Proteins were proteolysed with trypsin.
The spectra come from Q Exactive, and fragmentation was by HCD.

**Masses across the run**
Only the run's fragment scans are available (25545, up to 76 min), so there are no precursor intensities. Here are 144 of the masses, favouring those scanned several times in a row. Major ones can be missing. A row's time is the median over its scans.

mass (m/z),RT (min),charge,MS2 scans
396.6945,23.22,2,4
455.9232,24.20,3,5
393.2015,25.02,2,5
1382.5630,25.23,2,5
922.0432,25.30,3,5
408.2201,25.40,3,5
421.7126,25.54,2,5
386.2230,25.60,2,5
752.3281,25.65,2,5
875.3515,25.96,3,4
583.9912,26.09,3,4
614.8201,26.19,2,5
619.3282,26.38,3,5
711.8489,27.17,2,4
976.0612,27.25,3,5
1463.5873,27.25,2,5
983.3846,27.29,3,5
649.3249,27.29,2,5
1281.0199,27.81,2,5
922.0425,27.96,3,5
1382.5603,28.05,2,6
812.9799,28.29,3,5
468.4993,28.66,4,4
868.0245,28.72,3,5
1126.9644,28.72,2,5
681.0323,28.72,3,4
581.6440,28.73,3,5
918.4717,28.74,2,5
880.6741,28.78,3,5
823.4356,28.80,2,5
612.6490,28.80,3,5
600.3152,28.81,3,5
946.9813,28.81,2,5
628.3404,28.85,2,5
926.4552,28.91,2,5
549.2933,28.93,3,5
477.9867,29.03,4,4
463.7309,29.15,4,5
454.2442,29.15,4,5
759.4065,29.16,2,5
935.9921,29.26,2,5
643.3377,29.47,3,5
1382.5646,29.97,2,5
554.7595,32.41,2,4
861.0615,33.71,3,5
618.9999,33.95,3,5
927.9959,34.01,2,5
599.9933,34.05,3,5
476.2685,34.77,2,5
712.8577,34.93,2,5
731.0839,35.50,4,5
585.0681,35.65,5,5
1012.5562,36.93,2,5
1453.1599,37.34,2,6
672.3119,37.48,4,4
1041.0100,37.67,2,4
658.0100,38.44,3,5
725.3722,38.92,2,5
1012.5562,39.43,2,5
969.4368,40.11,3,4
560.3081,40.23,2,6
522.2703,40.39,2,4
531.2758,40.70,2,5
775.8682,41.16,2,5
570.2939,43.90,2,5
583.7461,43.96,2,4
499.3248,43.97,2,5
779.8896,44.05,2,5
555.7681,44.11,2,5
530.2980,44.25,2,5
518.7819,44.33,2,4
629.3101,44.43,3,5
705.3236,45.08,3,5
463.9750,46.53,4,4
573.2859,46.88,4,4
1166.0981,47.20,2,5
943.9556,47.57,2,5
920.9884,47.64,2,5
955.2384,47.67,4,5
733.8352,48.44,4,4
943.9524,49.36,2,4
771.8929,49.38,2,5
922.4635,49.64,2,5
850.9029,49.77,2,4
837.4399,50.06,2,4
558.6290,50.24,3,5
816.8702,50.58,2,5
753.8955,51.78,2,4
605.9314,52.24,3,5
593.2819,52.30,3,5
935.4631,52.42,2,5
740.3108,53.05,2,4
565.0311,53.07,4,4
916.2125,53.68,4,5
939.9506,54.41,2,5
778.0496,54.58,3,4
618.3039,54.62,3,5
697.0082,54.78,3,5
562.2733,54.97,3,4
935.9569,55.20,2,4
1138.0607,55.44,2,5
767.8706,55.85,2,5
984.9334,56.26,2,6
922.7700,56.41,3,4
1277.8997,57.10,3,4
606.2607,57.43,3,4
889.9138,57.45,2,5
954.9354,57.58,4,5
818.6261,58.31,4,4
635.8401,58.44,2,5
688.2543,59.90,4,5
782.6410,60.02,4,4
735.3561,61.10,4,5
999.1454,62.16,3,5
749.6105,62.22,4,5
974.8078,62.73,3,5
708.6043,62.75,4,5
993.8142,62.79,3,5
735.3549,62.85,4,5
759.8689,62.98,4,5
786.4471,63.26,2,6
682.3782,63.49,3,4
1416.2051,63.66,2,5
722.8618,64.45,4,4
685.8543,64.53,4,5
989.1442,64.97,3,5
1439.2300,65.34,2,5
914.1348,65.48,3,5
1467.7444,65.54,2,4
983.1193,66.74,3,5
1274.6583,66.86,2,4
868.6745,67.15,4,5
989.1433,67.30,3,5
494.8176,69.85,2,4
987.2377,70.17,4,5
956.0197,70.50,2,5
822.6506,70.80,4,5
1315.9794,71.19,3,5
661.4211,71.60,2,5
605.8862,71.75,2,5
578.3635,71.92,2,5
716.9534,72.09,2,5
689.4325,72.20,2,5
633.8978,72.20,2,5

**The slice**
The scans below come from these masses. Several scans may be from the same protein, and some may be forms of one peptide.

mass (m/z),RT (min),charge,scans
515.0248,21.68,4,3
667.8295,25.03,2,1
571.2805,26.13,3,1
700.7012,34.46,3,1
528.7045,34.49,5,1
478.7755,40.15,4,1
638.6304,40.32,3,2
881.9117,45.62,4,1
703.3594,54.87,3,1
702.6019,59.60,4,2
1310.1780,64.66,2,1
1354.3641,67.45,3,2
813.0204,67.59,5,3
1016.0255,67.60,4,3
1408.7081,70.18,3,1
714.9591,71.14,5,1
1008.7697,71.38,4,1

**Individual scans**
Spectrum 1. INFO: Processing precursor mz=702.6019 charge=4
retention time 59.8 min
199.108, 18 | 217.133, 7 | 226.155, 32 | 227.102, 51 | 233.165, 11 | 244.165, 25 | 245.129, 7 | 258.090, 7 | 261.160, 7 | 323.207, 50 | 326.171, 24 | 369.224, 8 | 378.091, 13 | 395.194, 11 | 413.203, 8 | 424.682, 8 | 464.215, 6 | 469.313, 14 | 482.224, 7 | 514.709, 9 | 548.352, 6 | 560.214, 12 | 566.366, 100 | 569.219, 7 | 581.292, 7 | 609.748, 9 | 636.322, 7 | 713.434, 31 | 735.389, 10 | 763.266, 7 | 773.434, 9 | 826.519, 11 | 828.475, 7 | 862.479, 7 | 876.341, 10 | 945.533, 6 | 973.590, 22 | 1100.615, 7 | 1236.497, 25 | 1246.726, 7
Proposed peptides: {"C[Carbamidomethyl]GC[Carbamidomethyl]KPC[Carbamidomethyl]IC[Carbamidomethyl]TVPEVSSVFIFPPKPK": "99%"}
Ions assigned:
199.108, 18 = int PE-CO | 217.133, 7 = int FP-CO | 226.155, 32 = y2-H2O | 227.102, 51 = int PE | 233.165, 11 = int FI-CO | 244.165, 25 = y2 | 245.129, 7 = int FP | 258.090, 7 = int PC[Carbamidomethyl] | 261.160, 7 = int FI | 323.207, 50 = int PPK | 326.171, 24 = int VPE | 369.224, 8 = ? | 378.091, 13 = b3 | 395.194, 11 = ? | 413.203, 8 = int PEVS | 424.682, 8 = ? | 464.215, 6 = ? | 469.313, 14 = y4 | 482.224, 7 = ? | 514.709, 9 = ? | 548.352, 6 = ? | 560.214, 12 = b9-H2O 2+ | 566.366, 100 = y5 | 569.219, 7 = b9 2+ | 581.292, 7 = ? | 609.748, 9 = b10-H2O 2+ | 636.322, 7 = ? | 713.434, 31 = y6 | 735.389, 10 = ? | 763.266, 7 = b6 | 773.434, 9 = ? | 826.519, 11 = y7 | 828.475, 7 = ? | 862.479, 7 = ? | 876.341, 10 = ? | 945.533, 6 = ? | 973.590, 22 = y8 | 1100.615, 7 = ? | 1236.497, 25 = b10 | 1246.726, 7 = y11

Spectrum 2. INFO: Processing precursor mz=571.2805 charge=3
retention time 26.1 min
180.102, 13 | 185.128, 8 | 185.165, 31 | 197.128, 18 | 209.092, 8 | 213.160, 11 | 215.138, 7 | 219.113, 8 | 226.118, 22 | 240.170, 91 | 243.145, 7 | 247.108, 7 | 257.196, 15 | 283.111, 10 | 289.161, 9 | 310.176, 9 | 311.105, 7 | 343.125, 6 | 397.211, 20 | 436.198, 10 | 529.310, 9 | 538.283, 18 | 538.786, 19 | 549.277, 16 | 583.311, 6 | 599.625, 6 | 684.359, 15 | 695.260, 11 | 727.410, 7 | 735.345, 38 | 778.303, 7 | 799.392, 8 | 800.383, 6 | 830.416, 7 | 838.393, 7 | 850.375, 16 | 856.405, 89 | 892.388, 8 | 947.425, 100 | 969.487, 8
Proposed peptides: {"VIM[Oxidation]YNKPDGEIC[Carbamidomethyl]TR": "90%"}
Ions assigned:
180.102, 13 = ? | 185.128, 8 = ? | 185.165, 31 = a2 | 197.128, 18 = ? | 209.092, 8 = ? | 213.160, 11 = b2 | 215.138, 7 = ? | 219.113, 8 = ? | 226.118, 22 = ? | 240.170, 91 = ? | 243.145, 7 = ? | 247.108, 7 = ? | 257.196, 15 = ? | 283.111, 10 = ? | 289.161, 9 = ? | 310.176, 9 = ? | 311.105, 7 = ? | 343.125, 6 = ? | 397.211, 20 = ? | 436.198, 10 = y3 | 529.310, 9 = ? | 538.283, 18 = ? | 538.786, 19 = ? | 549.277, 16 = y4 | 583.311, 6 = ? | 599.625, 6 = ? | 684.359, 15 = ? | 695.260, 11 = ? | 727.410, 7 = ? | 735.345, 38 = y6 | 778.303, 7 = ? | 799.392, 8 = ? | 800.383, 6 = ? | 830.416, 7 = ? | 838.393, 7 = ? | 850.375, 16 = y7 | 856.405, 89 = precursor 2+ | 892.388, 8 = ? | 947.425, 100 = y8 | 969.487, 8 = ?

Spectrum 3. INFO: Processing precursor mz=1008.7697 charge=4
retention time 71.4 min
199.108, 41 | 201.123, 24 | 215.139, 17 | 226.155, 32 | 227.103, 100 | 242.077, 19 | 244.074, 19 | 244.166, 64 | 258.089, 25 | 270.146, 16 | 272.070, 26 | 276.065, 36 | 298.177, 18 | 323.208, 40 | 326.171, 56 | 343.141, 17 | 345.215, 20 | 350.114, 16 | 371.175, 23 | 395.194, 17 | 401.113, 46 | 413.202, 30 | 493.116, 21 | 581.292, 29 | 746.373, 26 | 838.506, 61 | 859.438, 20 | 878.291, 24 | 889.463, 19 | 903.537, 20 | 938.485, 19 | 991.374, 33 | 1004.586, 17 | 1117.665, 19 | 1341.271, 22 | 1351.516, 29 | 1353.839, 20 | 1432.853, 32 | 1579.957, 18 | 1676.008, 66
Proposed peptides: {"DC[Carbamidomethyl]GC[Carbamidomethyl]KPC[Carbamidomethyl]IC[Carbamidomethyl]TVPEVSSVFIFPPK[Formyl]PKDVLTITLTPK": "20%", "DC[Carbamidomethyl]GC[Carbamidomethyl]KPC[Carbamidomethyl]IC[Carbamidomethyl]TVPEVSSVFIFPPKPK[Formyl]DVLTITLTPK": "10%", "something unlisted": "70%"}
Ions assigned (top candidate):
199.108, 41 = ? | 201.123, 24 = ? | 215.139, 17 = ? | 226.155, 32 = y2-H2O | 227.103, 100 = ? | 242.077, 19 = ? | 244.074, 19 = ? | 244.166, 64 = y2 | 258.089, 25 = ? | 270.146, 16 = ? | 272.070, 26 = ? | 276.065, 36 = b2 | 298.177, 18 = int TVP | 323.208, 40 = ? | 326.171, 56 = int VPE | 343.141, 17 = ? | 345.215, 20 = y3 | 350.114, 16 = ? | 371.175, 23 = int PC[Carbamidomethyl]I | 395.194, 17 = ? | 401.113, 46 = ? | 413.202, 30 = int PEVS | 493.116, 21 = b4 | 581.292, 29 = ? | 746.373, 26 = ? | 838.506, 61 = y15 2+ | 859.438, 20 = ? | 878.291, 24 = b7 | 889.463, 19 = ? | 903.537, 20 = y16-NH3 2+ | 938.485, 19 = ? | 991.374, 33 = b8 | 1004.586, 17 = ? | 1117.665, 19 = ? | 1341.271, 22 = y24 2+ | 1351.516, 29 = b11 | 1353.839, 20 = ? | 1432.853, 32 = ? | 1579.957, 18 = ? | 1676.008, 66 = y15

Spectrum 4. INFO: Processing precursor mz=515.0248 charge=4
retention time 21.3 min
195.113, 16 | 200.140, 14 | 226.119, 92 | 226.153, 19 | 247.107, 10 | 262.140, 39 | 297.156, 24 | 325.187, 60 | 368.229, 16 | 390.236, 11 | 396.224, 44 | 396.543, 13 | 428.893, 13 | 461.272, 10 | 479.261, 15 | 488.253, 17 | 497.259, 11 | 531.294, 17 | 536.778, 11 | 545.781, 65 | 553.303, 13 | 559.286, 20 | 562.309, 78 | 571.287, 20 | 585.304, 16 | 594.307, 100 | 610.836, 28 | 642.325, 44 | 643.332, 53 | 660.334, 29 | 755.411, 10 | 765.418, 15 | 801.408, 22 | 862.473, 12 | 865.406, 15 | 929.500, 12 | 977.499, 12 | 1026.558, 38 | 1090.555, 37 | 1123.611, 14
Proposed peptides: {"APQVYTIPPPKEQM[Oxidation]AKDK": "99%"}
Ions assigned:
195.113, 16 = int PP | 200.140, 14 = int AK | 226.119, 92 = int PQ | 226.153, 19 = int PK | 247.107, 10 = ? | 262.140, 39 = y2 | 297.156, 24 = b3 | 325.187, 60 = int PQV | 368.229, 16 = a4 | 390.236, 11 = y3 | 396.224, 44 = b4 | 396.543, 13 = y10 3+ | 428.893, 13 = y11 3+ | 461.272, 10 = y4 | 479.261, 15 = ? | 488.253, 17 = y8-H2O 2+ | 497.259, 11 = y8 2+ | 531.294, 17 = a5 | 536.778, 11 = y9-H2O 2+ | 545.781, 65 = y9 2+ | 553.303, 13 = ? | 559.286, 20 = b5 | 562.309, 78 = y10-CH4SO 2+ | 571.287, 20 = ? | 585.304, 16 = y10-H2O 2+ | 594.307, 100 = y10 2+ | 610.836, 28 = ? | 642.325, 44 = b6-H2O | 643.332, 53 = ? | 660.334, 29 = b6 | 755.411, 10 = b7-H2O | 765.418, 15 = ? | 801.408, 22 = y7-CH4SO | 862.473, 12 = ? | 865.406, 15 = y7 | 929.500, 12 = y8-CH4SO | 977.499, 12 = ? | 1026.558, 38 = y9-CH4SO | 1090.555, 37 = y9 | 1123.611, 14 = y10-CH4SO

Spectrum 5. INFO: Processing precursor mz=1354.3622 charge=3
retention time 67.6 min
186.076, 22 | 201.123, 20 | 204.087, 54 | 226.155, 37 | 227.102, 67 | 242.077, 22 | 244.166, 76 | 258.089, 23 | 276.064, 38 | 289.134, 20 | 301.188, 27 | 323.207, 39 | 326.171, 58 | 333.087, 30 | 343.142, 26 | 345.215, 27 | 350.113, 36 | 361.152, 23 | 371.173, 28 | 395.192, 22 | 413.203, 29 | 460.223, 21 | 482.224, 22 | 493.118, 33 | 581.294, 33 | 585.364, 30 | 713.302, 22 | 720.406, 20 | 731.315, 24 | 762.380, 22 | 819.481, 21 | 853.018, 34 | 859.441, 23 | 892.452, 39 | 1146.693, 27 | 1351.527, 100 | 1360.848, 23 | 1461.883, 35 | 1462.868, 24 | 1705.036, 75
Proposed peptides: {"DC[Carbamidomethyl]GC[Carbamidomethyl]KPC[Carbamidomethyl]IC[Carbamidomethyl]TVPEVSSVFIFPPKPK[Carbamidomethyl]DVLTITLTPK": "15%", "DC[Carbamidomethyl]GC[Carbamidomethyl]KPC[Carbamidomethyl]IC[Carbamidomethyl]TVPEVSSVFIFPPK[Carbamidomethyl]PKDVLTITLTPK": "15%", "something unlisted": "70%"}
Ions assigned (top candidate):
186.076, 22 = ? | 201.123, 20 = ? | 204.087, 54 = ? | 226.155, 37 = y2-H2O | 227.102, 67 = ? | 242.077, 22 = ? | 244.166, 76 = y2 | 258.089, 23 = ? | 276.064, 38 = b2 | 289.134, 20 = ? | 301.188, 27 = ? | 323.207, 39 = int PPK | 326.171, 58 = int VPE | 333.087, 30 = b3 | 343.142, 26 = int C[Carbamidomethyl]TV-H2O | 345.215, 27 = y3 | 350.113, 36 = ? | 361.152, 23 = int C[Carbamidomethyl]TV | 371.173, 28 = int PC[Carbamidomethyl]I | 395.192, 22 = ? | 413.203, 29 = int PEVS | 460.223, 21 = ? | 482.224, 22 = ? | 493.118, 33 = b4 | 581.294, 33 = ? | 585.364, 30 = ? | 713.302, 22 = ? | 720.406, 20 = int PPKPK[Carbamidomethyl]D | 731.315, 24 = ? | 762.380, 22 = ? | 819.481, 21 = ? | 853.018, 34 = y15 2+ | 859.441, 23 = ? | 892.452, 39 = ? | 1146.693, 27 = ? | 1351.527, 100 = b11 | 1360.848, 23 = ? | 1461.883, 35 = ? | 1462.868, 24 = ? | 1705.036, 75 = y15

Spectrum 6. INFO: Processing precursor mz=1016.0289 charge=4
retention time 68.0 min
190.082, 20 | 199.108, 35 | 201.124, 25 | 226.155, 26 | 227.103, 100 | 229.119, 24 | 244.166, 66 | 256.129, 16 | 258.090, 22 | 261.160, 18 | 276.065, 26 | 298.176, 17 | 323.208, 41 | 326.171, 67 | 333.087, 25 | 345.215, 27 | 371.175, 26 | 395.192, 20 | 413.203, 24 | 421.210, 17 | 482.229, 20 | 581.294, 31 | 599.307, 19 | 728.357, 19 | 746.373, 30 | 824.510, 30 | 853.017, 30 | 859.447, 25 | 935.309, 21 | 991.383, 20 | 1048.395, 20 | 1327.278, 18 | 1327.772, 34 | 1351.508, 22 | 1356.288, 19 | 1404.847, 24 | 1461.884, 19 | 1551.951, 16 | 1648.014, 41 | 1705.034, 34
Proposed peptides: no reliable match

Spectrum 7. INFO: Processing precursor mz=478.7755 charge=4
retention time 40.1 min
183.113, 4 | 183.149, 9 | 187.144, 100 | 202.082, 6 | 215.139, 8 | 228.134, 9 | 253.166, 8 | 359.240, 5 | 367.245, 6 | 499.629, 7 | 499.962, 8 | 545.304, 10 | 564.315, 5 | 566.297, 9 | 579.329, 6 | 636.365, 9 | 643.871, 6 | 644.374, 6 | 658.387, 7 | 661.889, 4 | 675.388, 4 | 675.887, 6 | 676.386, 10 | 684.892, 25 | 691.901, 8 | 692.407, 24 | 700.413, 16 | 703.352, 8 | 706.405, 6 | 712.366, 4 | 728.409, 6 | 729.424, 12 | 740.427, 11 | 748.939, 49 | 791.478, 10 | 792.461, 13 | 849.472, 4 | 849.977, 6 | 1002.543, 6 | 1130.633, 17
Proposed peptides: {"TINSPLRPNQVIRFEK": "99%"}
Ions assigned:
183.113, 4 = ? | 183.149, 9 = ? | 187.144, 100 = a2 | 202.082, 6 = int NS | 215.139, 8 = b2 | 228.134, 9 = int IN | 253.166, 8 = ? | 359.240, 5 = ? | 367.245, 6 = int PLR | 499.629, 7 = y12 3+ | 499.962, 8 = y12 3+ iso1 | 545.304, 10 = ? | 564.315, 5 = ? | 566.297, 9 = ? | 579.329, 6 = y4 | 636.365, 9 = ? | 643.871, 6 = y10 2+ | 644.374, 6 = y10 2+ iso1 | 658.387, 7 = ? | 661.889, 4 = ? | 675.388, 4 = y5-NH3 | 675.887, 6 = ? | 676.386, 10 = ? | 684.892, 25 = ? | 691.901, 8 = y11-NH3 2+ | 692.407, 24 = y5 | 700.413, 16 = y11 2+ | 703.352, 8 = ? | 706.405, 6 = int PLRPNQ | 712.366, 4 = ? | 728.409, 6 = ? | 729.424, 12 = ? | 740.427, 11 = y12-NH3 2+ | 748.939, 49 = y12 2+ | 791.478, 10 = y6 | 792.461, 13 = y13 2+ | 849.472, 4 = y14 2+ | 849.977, 6 = y14 2+ iso1 | 1002.543, 6 = ? | 1130.633, 17 = y9

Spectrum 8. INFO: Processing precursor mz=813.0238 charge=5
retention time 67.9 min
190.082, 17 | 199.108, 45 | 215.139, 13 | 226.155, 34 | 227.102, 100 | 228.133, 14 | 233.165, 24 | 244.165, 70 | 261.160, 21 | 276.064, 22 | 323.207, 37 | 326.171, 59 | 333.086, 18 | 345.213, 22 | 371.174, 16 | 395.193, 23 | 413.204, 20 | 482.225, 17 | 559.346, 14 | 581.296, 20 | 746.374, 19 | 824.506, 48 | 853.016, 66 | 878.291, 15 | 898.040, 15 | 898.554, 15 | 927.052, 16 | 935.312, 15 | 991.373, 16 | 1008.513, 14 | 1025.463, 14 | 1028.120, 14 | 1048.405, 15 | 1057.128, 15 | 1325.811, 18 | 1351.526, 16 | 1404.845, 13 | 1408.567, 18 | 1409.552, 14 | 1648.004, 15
Proposed peptides: {"DC[Carbamidomethyl]GC[Carbamidomethyl]K[Carbamidomethyl]PC[Carbamidomethyl]IC[Carbamidomethyl]TVPEVSSVFIFPPKPKDVLTITLTPK": "20%", "DC[Carbamidomethyl]GC[Carbamidomethyl]KPC[Carbamidomethyl]IC[Carbamidomethyl]TVPE[Carbamidomethyl]VSSVFIFPPKPKDVLTITLTPK": "10%", "[Carbamidomethyl]-DC[Carbamidomethyl]GC[Carbamidomethyl]KPC[Carbamidomethyl]IC[Carbamidomethyl]TVPEVSSVFIFPPKPKDVLTITLTPK": "5%", "something unlisted": "65%"}
Ions assigned (top candidate):
190.082, 17 = ? | 199.108, 45 = ? | 215.139, 13 = ? | 226.155, 34 = y2-H2O | 227.102, 100 = ? | 228.133, 14 = ? | 233.165, 24 = ? | 244.165, 70 = y2 | 261.160, 21 = ? | 276.064, 22 = b2 | 323.207, 37 = int PPK | 326.171, 59 = int VPE | 333.086, 18 = b3 | 345.213, 22 = y3 | 371.174, 16 = int PC[Carbamidomethyl]I | 395.193, 23 = ? | 413.204, 20 = int PEVS | 482.225, 17 = ? | 559.346, 14 = y5 | 581.296, 20 = ? | 746.374, 19 = ? | 824.506, 48 = y15 2+ | 853.016, 66 = ? | 878.291, 15 = ? | 898.040, 15 = y16 2+ | 898.554, 15 = ? | 927.052, 16 = ? | 935.312, 15 = b7 | 991.373, 16 = ? | 1008.513, 14 = ? | 1025.463, 14 = ? | 1028.120, 14 = y18 2+ | 1048.405, 15 = b8 | 1057.128, 15 = ? | 1325.811, 18 = y12 | 1351.526, 16 = ? | 1404.845, 13 = ? | 1408.567, 18 = b11 | 1409.552, 14 = ? | 1648.004, 15 = y15

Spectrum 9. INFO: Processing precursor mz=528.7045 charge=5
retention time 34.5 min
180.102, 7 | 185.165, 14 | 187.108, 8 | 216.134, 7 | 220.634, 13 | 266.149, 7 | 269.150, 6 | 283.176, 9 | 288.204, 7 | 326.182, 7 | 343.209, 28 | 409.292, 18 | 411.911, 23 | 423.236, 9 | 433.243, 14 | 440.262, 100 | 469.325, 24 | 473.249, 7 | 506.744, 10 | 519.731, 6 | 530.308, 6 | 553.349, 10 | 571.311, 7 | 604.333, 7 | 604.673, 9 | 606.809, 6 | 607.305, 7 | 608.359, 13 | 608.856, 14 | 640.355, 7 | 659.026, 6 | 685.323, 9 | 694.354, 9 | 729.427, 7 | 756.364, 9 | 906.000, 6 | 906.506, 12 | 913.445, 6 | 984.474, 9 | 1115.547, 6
Proposed peptides: {"KFISKPN[Deamidated]EVHKHPPAVYLLPPAR": "70%", "something unlisted": "30%"}
Ions assigned:
180.102, 7 = ? | 185.165, 14 = ? | 187.108, 8 = ? | 216.134, 7 = ? | 220.634, 13 = y4 2+ | 266.149, 7 = int PPA | 269.150, 6 = ? | 283.176, 9 = ? | 288.204, 7 = ? | 326.182, 7 = y3-NH3 | 343.209, 28 = y3 | 409.292, 18 = ? | 411.911, 23 = ? | 423.236, 9 = y4-NH3 | 433.243, 14 = ? | 440.262, 100 = y4 | 469.325, 24 = ? | 473.249, 7 = b8 2+ | 506.744, 10 = ? | 519.731, 6 = ? | 530.308, 6 = ? | 553.349, 10 = y5 | 571.311, 7 = b15 3+ | 604.333, 7 = b16 3+ | 604.673, 9 = b16 3+ iso1 | 606.809, 6 = ? | 607.305, 7 = ? | 608.359, 13 = ? | 608.856, 14 = ? | 640.355, 7 = ? | 659.026, 6 = ? | 685.323, 9 = ? | 694.354, 9 = ? | 729.427, 7 = ? | 756.364, 9 = ? | 906.000, 6 = b16 2+ | 906.506, 12 = b16 2+ iso1 | 913.445, 6 = ? | 984.474, 9 = ? | 1115.547, 6 = ?

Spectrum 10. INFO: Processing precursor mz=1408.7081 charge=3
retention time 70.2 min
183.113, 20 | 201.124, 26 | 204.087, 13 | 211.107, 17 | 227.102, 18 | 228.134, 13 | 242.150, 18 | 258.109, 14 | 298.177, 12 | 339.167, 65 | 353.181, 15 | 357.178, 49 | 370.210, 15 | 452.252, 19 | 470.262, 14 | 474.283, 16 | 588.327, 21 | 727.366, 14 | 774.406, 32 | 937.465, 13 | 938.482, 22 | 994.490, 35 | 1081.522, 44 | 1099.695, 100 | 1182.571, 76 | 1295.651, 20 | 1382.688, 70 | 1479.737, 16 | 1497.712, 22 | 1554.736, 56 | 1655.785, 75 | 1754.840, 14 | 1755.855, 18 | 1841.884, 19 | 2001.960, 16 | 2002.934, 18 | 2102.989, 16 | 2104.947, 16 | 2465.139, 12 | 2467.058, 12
Proposed peptides: {"EVQLQESGPSLVKPSQTLSLTC[Carbamidomethyl]SVTGDSITSGYWNWIR": "90%"}
Ions assigned:
183.113, 20 = ? | 201.124, 26 = a2 | 204.087, 13 = ? | 211.107, 17 = b2-H2O | 227.102, 18 = ? | 228.134, 13 = int VQ | 242.150, 18 = int QL | 258.109, 14 = int QE | 298.177, 12 = int PSL | 339.167, 65 = b3-H2O | 353.181, 15 = ? | 357.178, 49 = b3 | 370.210, 15 = int QLQ | 452.252, 19 = b4-H2O | 470.262, 14 = b4 | 474.283, 16 = y3 | 588.327, 21 = y4 | 727.366, 14 = b6 | 774.406, 32 = y5 | 937.465, 13 = y6 | 938.482, 22 = ? | 994.490, 35 = y7 | 1081.522, 44 = y8 | 1099.695, 100 = ? | 1182.571, 76 = y9 | 1295.651, 20 = y10 | 1382.688, 70 = y11 | 1479.737, 16 = ? | 1497.712, 22 = y12 | 1554.736, 56 = y13 | 1655.785, 75 = y14 | 1754.840, 14 = y15 | 1755.855, 18 = y15 iso1 | 1841.884, 19 = y16 | 2001.960, 16 = ? | 2002.934, 18 = ? | 2102.989, 16 = ? | 2104.947, 16 = ? | 2465.139, 12 = ? | 2467.058, 12 = ?

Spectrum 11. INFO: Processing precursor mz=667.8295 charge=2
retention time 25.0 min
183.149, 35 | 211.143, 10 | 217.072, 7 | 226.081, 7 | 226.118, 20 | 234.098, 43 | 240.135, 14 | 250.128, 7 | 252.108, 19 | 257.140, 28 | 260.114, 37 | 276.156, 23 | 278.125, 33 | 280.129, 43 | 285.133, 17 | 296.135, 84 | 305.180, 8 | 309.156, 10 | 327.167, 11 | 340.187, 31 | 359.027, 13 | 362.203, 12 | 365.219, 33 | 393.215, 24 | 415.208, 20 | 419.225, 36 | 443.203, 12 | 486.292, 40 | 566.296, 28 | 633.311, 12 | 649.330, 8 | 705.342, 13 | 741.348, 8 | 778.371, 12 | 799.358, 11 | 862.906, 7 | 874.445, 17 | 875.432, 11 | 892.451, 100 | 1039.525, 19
Proposed peptides: {"GTHFPQTFGGGTK": "99%"}
Ions assigned:
183.149, 35 = ? | 211.143, 10 = ? | 217.072, 7 = ? | 226.081, 7 = ? | 226.118, 20 = int PQ | 234.098, 43 = ? | 240.135, 14 = ? | 250.128, 7 = ? | 252.108, 19 = ? | 257.140, 28 = int HF-CO | 260.114, 37 = ? | 276.156, 23 = ? | 278.125, 33 = b3-H2O | 280.129, 43 = ? | 285.133, 17 = int HF | 296.135, 84 = b3 | 305.180, 8 = y3 | 309.156, 10 = int PQT-H2O | 327.167, 11 = int PQT | 340.187, 31 = ? | 359.027, 13 = ? | 362.203, 12 = y4 | 365.219, 33 = ? | 393.215, 24 = ? | 415.208, 20 = a4 | 419.225, 36 = y5 | 443.203, 12 = b4 | 486.292, 40 = ? | 566.296, 28 = y6 | 633.311, 12 = ? | 649.330, 8 = y7-H2O | 705.342, 13 = ? | 741.348, 8 = ? | 778.371, 12 = y8-NH3 | 799.358, 11 = ? | 862.906, 7 = ? | 874.445, 17 = y9-H2O | 875.432, 11 = y9-NH3 | 892.451, 100 = y9 | 1039.525, 19 = y10

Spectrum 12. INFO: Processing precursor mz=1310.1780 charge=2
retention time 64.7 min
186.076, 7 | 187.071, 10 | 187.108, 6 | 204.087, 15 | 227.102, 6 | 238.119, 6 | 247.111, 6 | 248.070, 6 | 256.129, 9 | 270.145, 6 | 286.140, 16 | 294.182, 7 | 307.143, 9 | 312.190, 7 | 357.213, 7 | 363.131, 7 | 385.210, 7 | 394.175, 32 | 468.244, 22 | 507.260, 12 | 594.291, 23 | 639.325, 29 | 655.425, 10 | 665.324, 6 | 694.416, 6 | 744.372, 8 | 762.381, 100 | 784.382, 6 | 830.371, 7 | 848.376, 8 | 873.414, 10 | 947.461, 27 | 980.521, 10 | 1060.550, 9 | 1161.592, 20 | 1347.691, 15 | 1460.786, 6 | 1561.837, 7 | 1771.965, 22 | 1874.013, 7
Proposed peptides: {"GDVVM[Oxidation]TQTPLTLSVTIGQPASISC[Carbamidomethyl]K": "99%"}
Ions assigned:
186.076, 7 = ? | 187.071, 10 = ? | 187.108, 6 = int SV | 204.087, 15 = ? | 227.102, 6 = ? | 238.119, 6 = int PAS-H2O | 247.111, 6 = int VM[Oxidation] | 248.070, 6 = int SC[Carbamidomethyl] | 256.129, 9 = int PAS | 270.145, 6 = ? | 286.140, 16 = ? | 294.182, 7 = int TPL-H2O | 307.143, 9 = y2 | 312.190, 7 = int TPL | 357.213, 7 = ? | 363.131, 7 = ? | 385.210, 7 = ? | 394.175, 32 = y3 | 468.244, 22 = ? | 507.260, 12 = y4 | 594.291, 23 = y5 | 639.325, 29 = ? | 655.425, 10 = ? | 665.324, 6 = y6 | 694.416, 6 = ? | 744.372, 8 = y7-H2O | 762.381, 100 = y7 | 784.382, 6 = b8-CH4SO | 830.371, 7 = b8-H2O | 848.376, 8 = b8 | 873.414, 10 = y8-NH3 | 947.461, 27 = y9 | 980.521, 10 = ? | 1060.550, 9 = y10 | 1161.592, 20 = y11 | 1347.691, 15 = y13 | 1460.786, 6 = y14 | 1561.837, 7 = y15 | 1771.965, 22 = y17 | 1874.013, 7 = ?

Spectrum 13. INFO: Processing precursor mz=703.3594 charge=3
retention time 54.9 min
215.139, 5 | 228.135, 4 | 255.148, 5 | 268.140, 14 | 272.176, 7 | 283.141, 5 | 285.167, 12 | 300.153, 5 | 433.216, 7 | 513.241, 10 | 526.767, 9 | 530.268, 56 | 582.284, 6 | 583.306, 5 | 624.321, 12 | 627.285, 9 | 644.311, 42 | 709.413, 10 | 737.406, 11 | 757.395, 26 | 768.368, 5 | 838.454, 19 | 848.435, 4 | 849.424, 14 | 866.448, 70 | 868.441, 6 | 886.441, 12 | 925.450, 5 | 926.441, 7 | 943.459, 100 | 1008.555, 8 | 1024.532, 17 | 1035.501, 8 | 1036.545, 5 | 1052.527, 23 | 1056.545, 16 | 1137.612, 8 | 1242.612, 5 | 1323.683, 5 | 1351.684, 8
Proposed peptides: {"QRPGQGLEWIGEINPSNGR": "99%"}
Ions assigned:
215.139, 5 = ? | 228.135, 4 = int IN | 255.148, 5 = ? | 268.140, 14 = b2-NH3 | 272.176, 7 = ? | 283.141, 5 = int PGQ | 285.167, 12 = b2 | 300.153, 5 = int GLE | 433.216, 7 = y4 | 513.241, 10 = y5-NH3 | 526.767, 9 = b9 2+ | 530.268, 56 = y5 | 582.284, 6 = int PGQGLE | 583.306, 5 = b10 2+ | 624.321, 12 = b6 | 627.285, 9 = y6-NH3 | 644.311, 42 = y6 | 709.413, 10 = a7 | 737.406, 11 = b7 | 757.395, 26 = y7 | 768.368, 5 = ? | 838.454, 19 = a8 | 848.435, 4 = b8-H2O | 849.424, 14 = b8-NH3 | 866.448, 70 = b8 | 868.441, 6 = ? | 886.441, 12 = y8 | 925.450, 5 = y9-H2O | 926.441, 7 = y9-NH3 | 943.459, 100 = y9 | 1008.555, 8 = ? | 1024.532, 17 = a9 | 1035.501, 8 = b9-NH3 | 1036.545, 5 = ? | 1052.527, 23 = b9 | 1056.545, 16 = y10 | 1137.612, 8 = ? | 1242.612, 5 = y11 | 1323.683, 5 = a12 | 1351.684, 8 = b12

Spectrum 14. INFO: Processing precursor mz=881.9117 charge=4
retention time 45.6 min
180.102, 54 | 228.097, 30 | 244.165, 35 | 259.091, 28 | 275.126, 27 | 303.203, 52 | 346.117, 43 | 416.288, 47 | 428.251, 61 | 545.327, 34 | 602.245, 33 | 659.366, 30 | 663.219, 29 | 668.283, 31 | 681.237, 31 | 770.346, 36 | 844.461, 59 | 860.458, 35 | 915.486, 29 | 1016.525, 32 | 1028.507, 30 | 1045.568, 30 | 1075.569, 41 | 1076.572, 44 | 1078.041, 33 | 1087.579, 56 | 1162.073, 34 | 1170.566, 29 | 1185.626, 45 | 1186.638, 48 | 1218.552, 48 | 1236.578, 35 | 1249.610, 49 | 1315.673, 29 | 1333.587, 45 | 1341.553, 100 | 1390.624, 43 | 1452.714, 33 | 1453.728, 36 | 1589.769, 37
Proposed peptides: {"TSM[Oxidation]C[Carbamidomethyl]NAMEDMGLVIEVHHHEVATAGQNEIGVK via the M+1 peak": "85%", "something unlisted": "15%"}
Ions assigned:
180.102, 54 = ? | 228.097, 30 = ? | 244.165, 35 = ? | 259.091, 28 = ? | 275.126, 27 = ? | 303.203, 52 = y3 | 346.117, 43 = int C[Carbamidomethyl]NA | 416.288, 47 = y4 | 428.251, 61 = ? | 545.327, 34 = y5 | 602.245, 33 = ? | 659.366, 30 = y6 | 663.219, 29 = b6-H2O | 668.283, 31 = ? | 681.237, 31 = b6 | 770.346, 36 = ? | 844.461, 59 = y8 | 860.458, 35 = ? | 915.486, 29 = y9 | 1016.525, 32 = y10 | 1028.507, 30 = ? | 1045.568, 30 = ? | 1075.569, 41 = y20-NH3 2+ | 1076.572, 44 = ? | 1078.041, 33 = ? | 1087.579, 56 = y11 | 1162.073, 34 = ? | 1170.566, 29 = ? | 1185.626, 45 = ? | 1186.638, 48 = y12 | 1218.552, 48 = ? | 1236.578, 35 = ? | 1249.610, 49 = ? | 1315.673, 29 = y13 | 1333.587, 45 = ? | 1341.553, 100 = ? | 1390.624, 43 = ? | 1452.714, 33 = ? | 1453.728, 36 = ? | 1589.769, 37 = ?

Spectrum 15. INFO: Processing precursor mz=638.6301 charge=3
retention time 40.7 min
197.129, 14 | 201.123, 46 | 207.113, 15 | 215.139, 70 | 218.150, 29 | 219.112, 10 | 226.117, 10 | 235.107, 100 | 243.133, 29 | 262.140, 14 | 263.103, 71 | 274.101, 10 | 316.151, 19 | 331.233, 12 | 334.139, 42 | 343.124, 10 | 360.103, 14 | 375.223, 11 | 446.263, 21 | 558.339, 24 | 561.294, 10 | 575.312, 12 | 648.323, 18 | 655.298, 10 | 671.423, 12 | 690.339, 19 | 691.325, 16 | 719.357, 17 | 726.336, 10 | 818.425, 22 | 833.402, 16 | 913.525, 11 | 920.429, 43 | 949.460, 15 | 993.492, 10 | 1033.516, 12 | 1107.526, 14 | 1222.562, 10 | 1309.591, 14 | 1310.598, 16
Proposed peptides: {"TVDFAASDSAMKDEDIAK": "99%"}
Ions assigned:
197.129, 14 = ? | 201.123, 46 = b2 | 207.113, 15 = ? | 215.139, 70 = ? | 218.150, 29 = y2 | 219.112, 10 = ? | 226.117, 10 = ? | 235.107, 100 = ? | 243.133, 29 = ? | 262.140, 14 = ? | 263.103, 71 = ? | 274.101, 10 = ? | 316.151, 19 = b3 | 331.233, 12 = y3 | 334.139, 42 = int DFA | 343.124, 10 = ? | 360.103, 14 = int DED | 375.223, 11 = ? | 446.263, 21 = y4 | 558.339, 24 = ? | 561.294, 10 = ? | 575.312, 12 = y5 | 648.323, 18 = ? | 655.298, 10 = y12 2+ | 671.423, 12 = ? | 690.339, 19 = y6 | 691.325, 16 = ? | 719.357, 17 = ? | 726.336, 10 = y14 2+ | 818.425, 22 = y7 | 833.402, 16 = ? | 913.525, 11 = ? | 920.429, 43 = ? | 949.460, 15 = y8 | 993.492, 10 = ? | 1033.516, 12 = ? | 1107.526, 14 = y10 | 1222.562, 10 = y11 | 1309.591, 14 = y12 | 1310.598, 16 = y12 iso1

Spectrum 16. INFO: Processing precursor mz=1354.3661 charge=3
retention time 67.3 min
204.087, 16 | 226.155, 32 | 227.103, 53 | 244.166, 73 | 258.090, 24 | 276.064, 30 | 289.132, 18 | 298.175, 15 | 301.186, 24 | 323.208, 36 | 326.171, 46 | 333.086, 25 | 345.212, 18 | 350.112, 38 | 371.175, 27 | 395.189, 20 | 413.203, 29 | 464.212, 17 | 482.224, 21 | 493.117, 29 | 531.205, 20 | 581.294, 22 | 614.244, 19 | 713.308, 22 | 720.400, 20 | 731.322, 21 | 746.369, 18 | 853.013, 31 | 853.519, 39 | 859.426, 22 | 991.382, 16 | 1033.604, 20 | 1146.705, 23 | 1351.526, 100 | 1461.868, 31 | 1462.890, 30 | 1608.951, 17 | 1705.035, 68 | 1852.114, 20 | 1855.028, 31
Proposed peptides: {"DC[Carbamidomethyl]GC[Carbamidomethyl]KPC[Carbamidomethyl]IC[Carbamidomethyl]TVPEVSSVFIFPPKPK[Carbamidomethyl]DVLTITLTPK": "15%", "DC[Carbamidomethyl]GC[Carbamidomethyl]KPC[Carbamidomethyl]IC[Carbamidomethyl]TVPEVSSVFIFPPK[Carbamidomethyl]PKDVLTITLTPK": "15%", "something unlisted": "70%"}
Ions assigned (top candidate):
204.087, 16 = ? | 226.155, 32 = y2-H2O | 227.103, 53 = ? | 244.166, 73 = y2 | 258.090, 24 = ? | 276.064, 30 = b2 | 289.132, 18 = ? | 298.175, 15 = int TVP | 301.186, 24 = ? | 323.208, 36 = int PPK | 326.171, 46 = int VPE | 333.086, 25 = b3 | 345.212, 18 = y3 | 350.112, 38 = ? | 371.175, 27 = int PC[Carbamidomethyl]I | 395.189, 20 = ? | 413.203, 29 = int PEVS | 464.212, 17 = ? | 482.224, 21 = ? | 493.117, 29 = b4 | 531.205, 20 = int PC[Carbamidomethyl]IC[Carbamidomethyl] | 581.294, 22 = ? | 614.244, 19 = ? | 713.308, 22 = ? | 720.400, 20 = int PPKPK[Carbamidomethyl]D | 731.322, 21 = int PC[Carbamidomethyl]IC[Carbamidomethyl]TV | 746.369, 18 = ? | 853.013, 31 = y15 2+ | 853.519, 39 = y15 2+ iso1 | 859.426, 22 = ? | 991.382, 16 = b8 | 1033.604, 20 = ? | 1146.705, 23 = ? | 1351.526, 100 = b11 | 1461.868, 31 = ? | 1462.890, 30 = ? | 1608.951, 17 = ? | 1705.035, 68 = y15 | 1852.114, 20 = y16 | 1855.028, 31 = ?

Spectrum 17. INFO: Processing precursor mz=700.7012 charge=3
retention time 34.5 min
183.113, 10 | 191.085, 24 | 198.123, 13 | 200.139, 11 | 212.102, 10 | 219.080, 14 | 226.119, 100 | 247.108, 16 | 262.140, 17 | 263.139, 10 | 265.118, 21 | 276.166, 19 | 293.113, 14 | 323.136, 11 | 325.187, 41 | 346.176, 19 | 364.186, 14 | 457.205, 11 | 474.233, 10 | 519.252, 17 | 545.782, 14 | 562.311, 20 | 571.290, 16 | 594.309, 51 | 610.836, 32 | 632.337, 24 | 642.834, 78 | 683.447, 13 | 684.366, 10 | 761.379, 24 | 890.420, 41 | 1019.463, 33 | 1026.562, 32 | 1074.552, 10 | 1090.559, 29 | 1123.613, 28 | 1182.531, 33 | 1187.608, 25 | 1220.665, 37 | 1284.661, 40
Proposed peptides: {"[Carbamyl]-APQVYTIPPPKEQM[Oxidation]AKDK": "35%", "something unlisted": "65%"}
Ions assigned:
183.113, 10 = ? | 191.085, 24 = ? | 198.123, 13 = ? | 200.139, 11 = ? | 212.102, 10 = b2 | 219.080, 14 = ? | 226.119, 100 = ? | 247.108, 16 = ? | 262.140, 17 = y2 | 263.139, 10 = ? | 265.118, 21 = ? | 276.166, 19 = ? | 293.113, 14 = ? | 323.136, 11 = b3-NH3 | 325.187, 41 = int PQV | 346.176, 19 = int VYT-H2O | 364.186, 14 = int VYT | 457.205, 11 = ? | 474.233, 10 = ? | 519.252, 17 = ? | 545.782, 14 = y9 2+ | 562.311, 20 = y10-CH4SO 2+ | 571.290, 16 = ? | 594.309, 51 = y10 2+ | 610.836, 32 = y11-CH4SO 2+ | 632.337, 24 = ? | 642.834, 78 = y11 2+ | 683.447, 13 = ? | 684.366, 10 = ? | 761.379, 24 = ? | 890.420, 41 = ? | 1019.463, 33 = ? | 1026.562, 32 = y9-CH4SO | 1074.552, 10 = ? | 1090.559, 29 = y9 | 1123.613, 28 = y10-CH4SO | 1182.531, 33 = ? | 1187.608, 25 = y10 | 1220.665, 37 = y11-CH4SO | 1284.661, 40 = y11

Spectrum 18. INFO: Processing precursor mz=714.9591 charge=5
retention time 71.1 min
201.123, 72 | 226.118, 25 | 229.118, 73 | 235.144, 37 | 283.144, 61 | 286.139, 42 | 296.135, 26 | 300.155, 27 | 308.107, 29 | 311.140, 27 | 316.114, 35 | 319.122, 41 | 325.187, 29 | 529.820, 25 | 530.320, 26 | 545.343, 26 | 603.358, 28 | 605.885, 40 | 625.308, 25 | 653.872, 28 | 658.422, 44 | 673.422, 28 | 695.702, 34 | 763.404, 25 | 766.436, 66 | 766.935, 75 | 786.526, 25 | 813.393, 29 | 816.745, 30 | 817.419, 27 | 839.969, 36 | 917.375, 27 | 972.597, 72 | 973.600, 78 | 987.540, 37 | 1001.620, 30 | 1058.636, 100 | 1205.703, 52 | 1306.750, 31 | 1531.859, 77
Proposed peptides: {"VEAEDLGVYYC[Carbamidomethyl]FQGSHFPYTFGGGTKLEIKR via the M+2 peak": "90%"}
Ions assigned:
201.123, 72 = a2 | 226.118, 25 = ? | 229.118, 73 = b2 | 235.144, 37 = ? | 283.144, 61 = ? | 286.139, 42 = int DLG | 296.135, 26 = ? | 300.155, 27 = b3 | 308.107, 29 = ? | 311.140, 27 = ? | 316.114, 35 = int AED | 319.122, 41 = ? | 325.187, 29 = ? | 529.820, 25 = y10 2+ | 530.320, 26 = y10 2+ iso1 | 545.343, 26 = y4 | 603.358, 28 = y11 2+ | 605.885, 40 = ? | 625.308, 25 = ? | 653.872, 28 = y12 2+ | 658.422, 44 = y5 | 673.422, 28 = ? | 695.702, 34 = ? | 763.404, 25 = ? | 766.436, 66 = ? | 766.935, 75 = ? | 786.526, 25 = y6 | 813.393, 29 = b8 | 816.745, 30 = ? | 817.419, 27 = ? | 839.969, 36 = ? | 917.375, 27 = ? | 972.597, 72 = ? | 973.600, 78 = ? | 987.540, 37 = ? | 1001.620, 30 = y9 | 1058.636, 100 = y10 | 1205.703, 52 = y11 | 1306.750, 31 = y12 | 1531.859, 77 = ?

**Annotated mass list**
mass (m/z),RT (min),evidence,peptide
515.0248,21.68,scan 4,APQVYTIPPPKEQM[Oxidation]AKDK
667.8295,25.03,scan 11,GTHFPQTFGGGTK
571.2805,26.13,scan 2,VIM[Oxidation]YNKPDGEIC[Carbamidomethyl]TR
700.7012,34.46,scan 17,[Carbamyl]-APQVYTIPPPKEQM[Oxidation]AKDK (only a guess)
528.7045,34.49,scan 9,KFISKPN[Deamidated]EVHKHPPAVYLLPPAR (uncertain)
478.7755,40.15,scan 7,TINSPLRPNQVIRFEK
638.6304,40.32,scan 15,TVDFAASDSAMKDEDIAK
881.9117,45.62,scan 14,TSM[Oxidation]C[Carbamidomethyl]NAMEDMGLVIEVHHHEVATAGQNEIGVK via the M+1 peak
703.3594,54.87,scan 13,QRPGQGLEWIGEINPSNGR
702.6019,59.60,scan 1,C[Carbamidomethyl]GC[Carbamidomethyl]KPC[Carbamidomethyl]IC[Carbamidomethyl]TVPEVSSVFIFPPKPK
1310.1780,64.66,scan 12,GDVVM[Oxidation]TQTPLTLSVTIGQPASISC[Carbamidomethyl]K
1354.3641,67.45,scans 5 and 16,DC[Carbamidomethyl]GC[Carbamidomethyl]KPC[Carbamidomethyl]IC[Carbamidomethyl]TVPEVSSVFIFPPKPK[Carbamidomethyl]DVLTITLTPK (only a guess)
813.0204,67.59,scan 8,DC[Carbamidomethyl]GC[Carbamidomethyl]K[Carbamidomethyl]PC[Carbamidomethyl]IC[Carbamidomethyl]TVPEVSSVFIFPPKPKDVLTITLTPK (only a guess)
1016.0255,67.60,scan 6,no label
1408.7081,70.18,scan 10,EVQLQESGPSLVKPSQTLSLTC[Carbamidomethyl]SVTGDSITSGYWNWIR
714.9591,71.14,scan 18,VEAEDLGVYYC[Carbamidomethyl]FQGSHFPYTFGGGTKLEIKR via the M+2 peak
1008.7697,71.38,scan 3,DC[Carbamidomethyl]GC[Carbamidomethyl]KPC[Carbamidomethyl]IC[Carbamidomethyl]TVPEVSSVFIFPPK[Formyl]PKDVLTITLTPK (only a guess)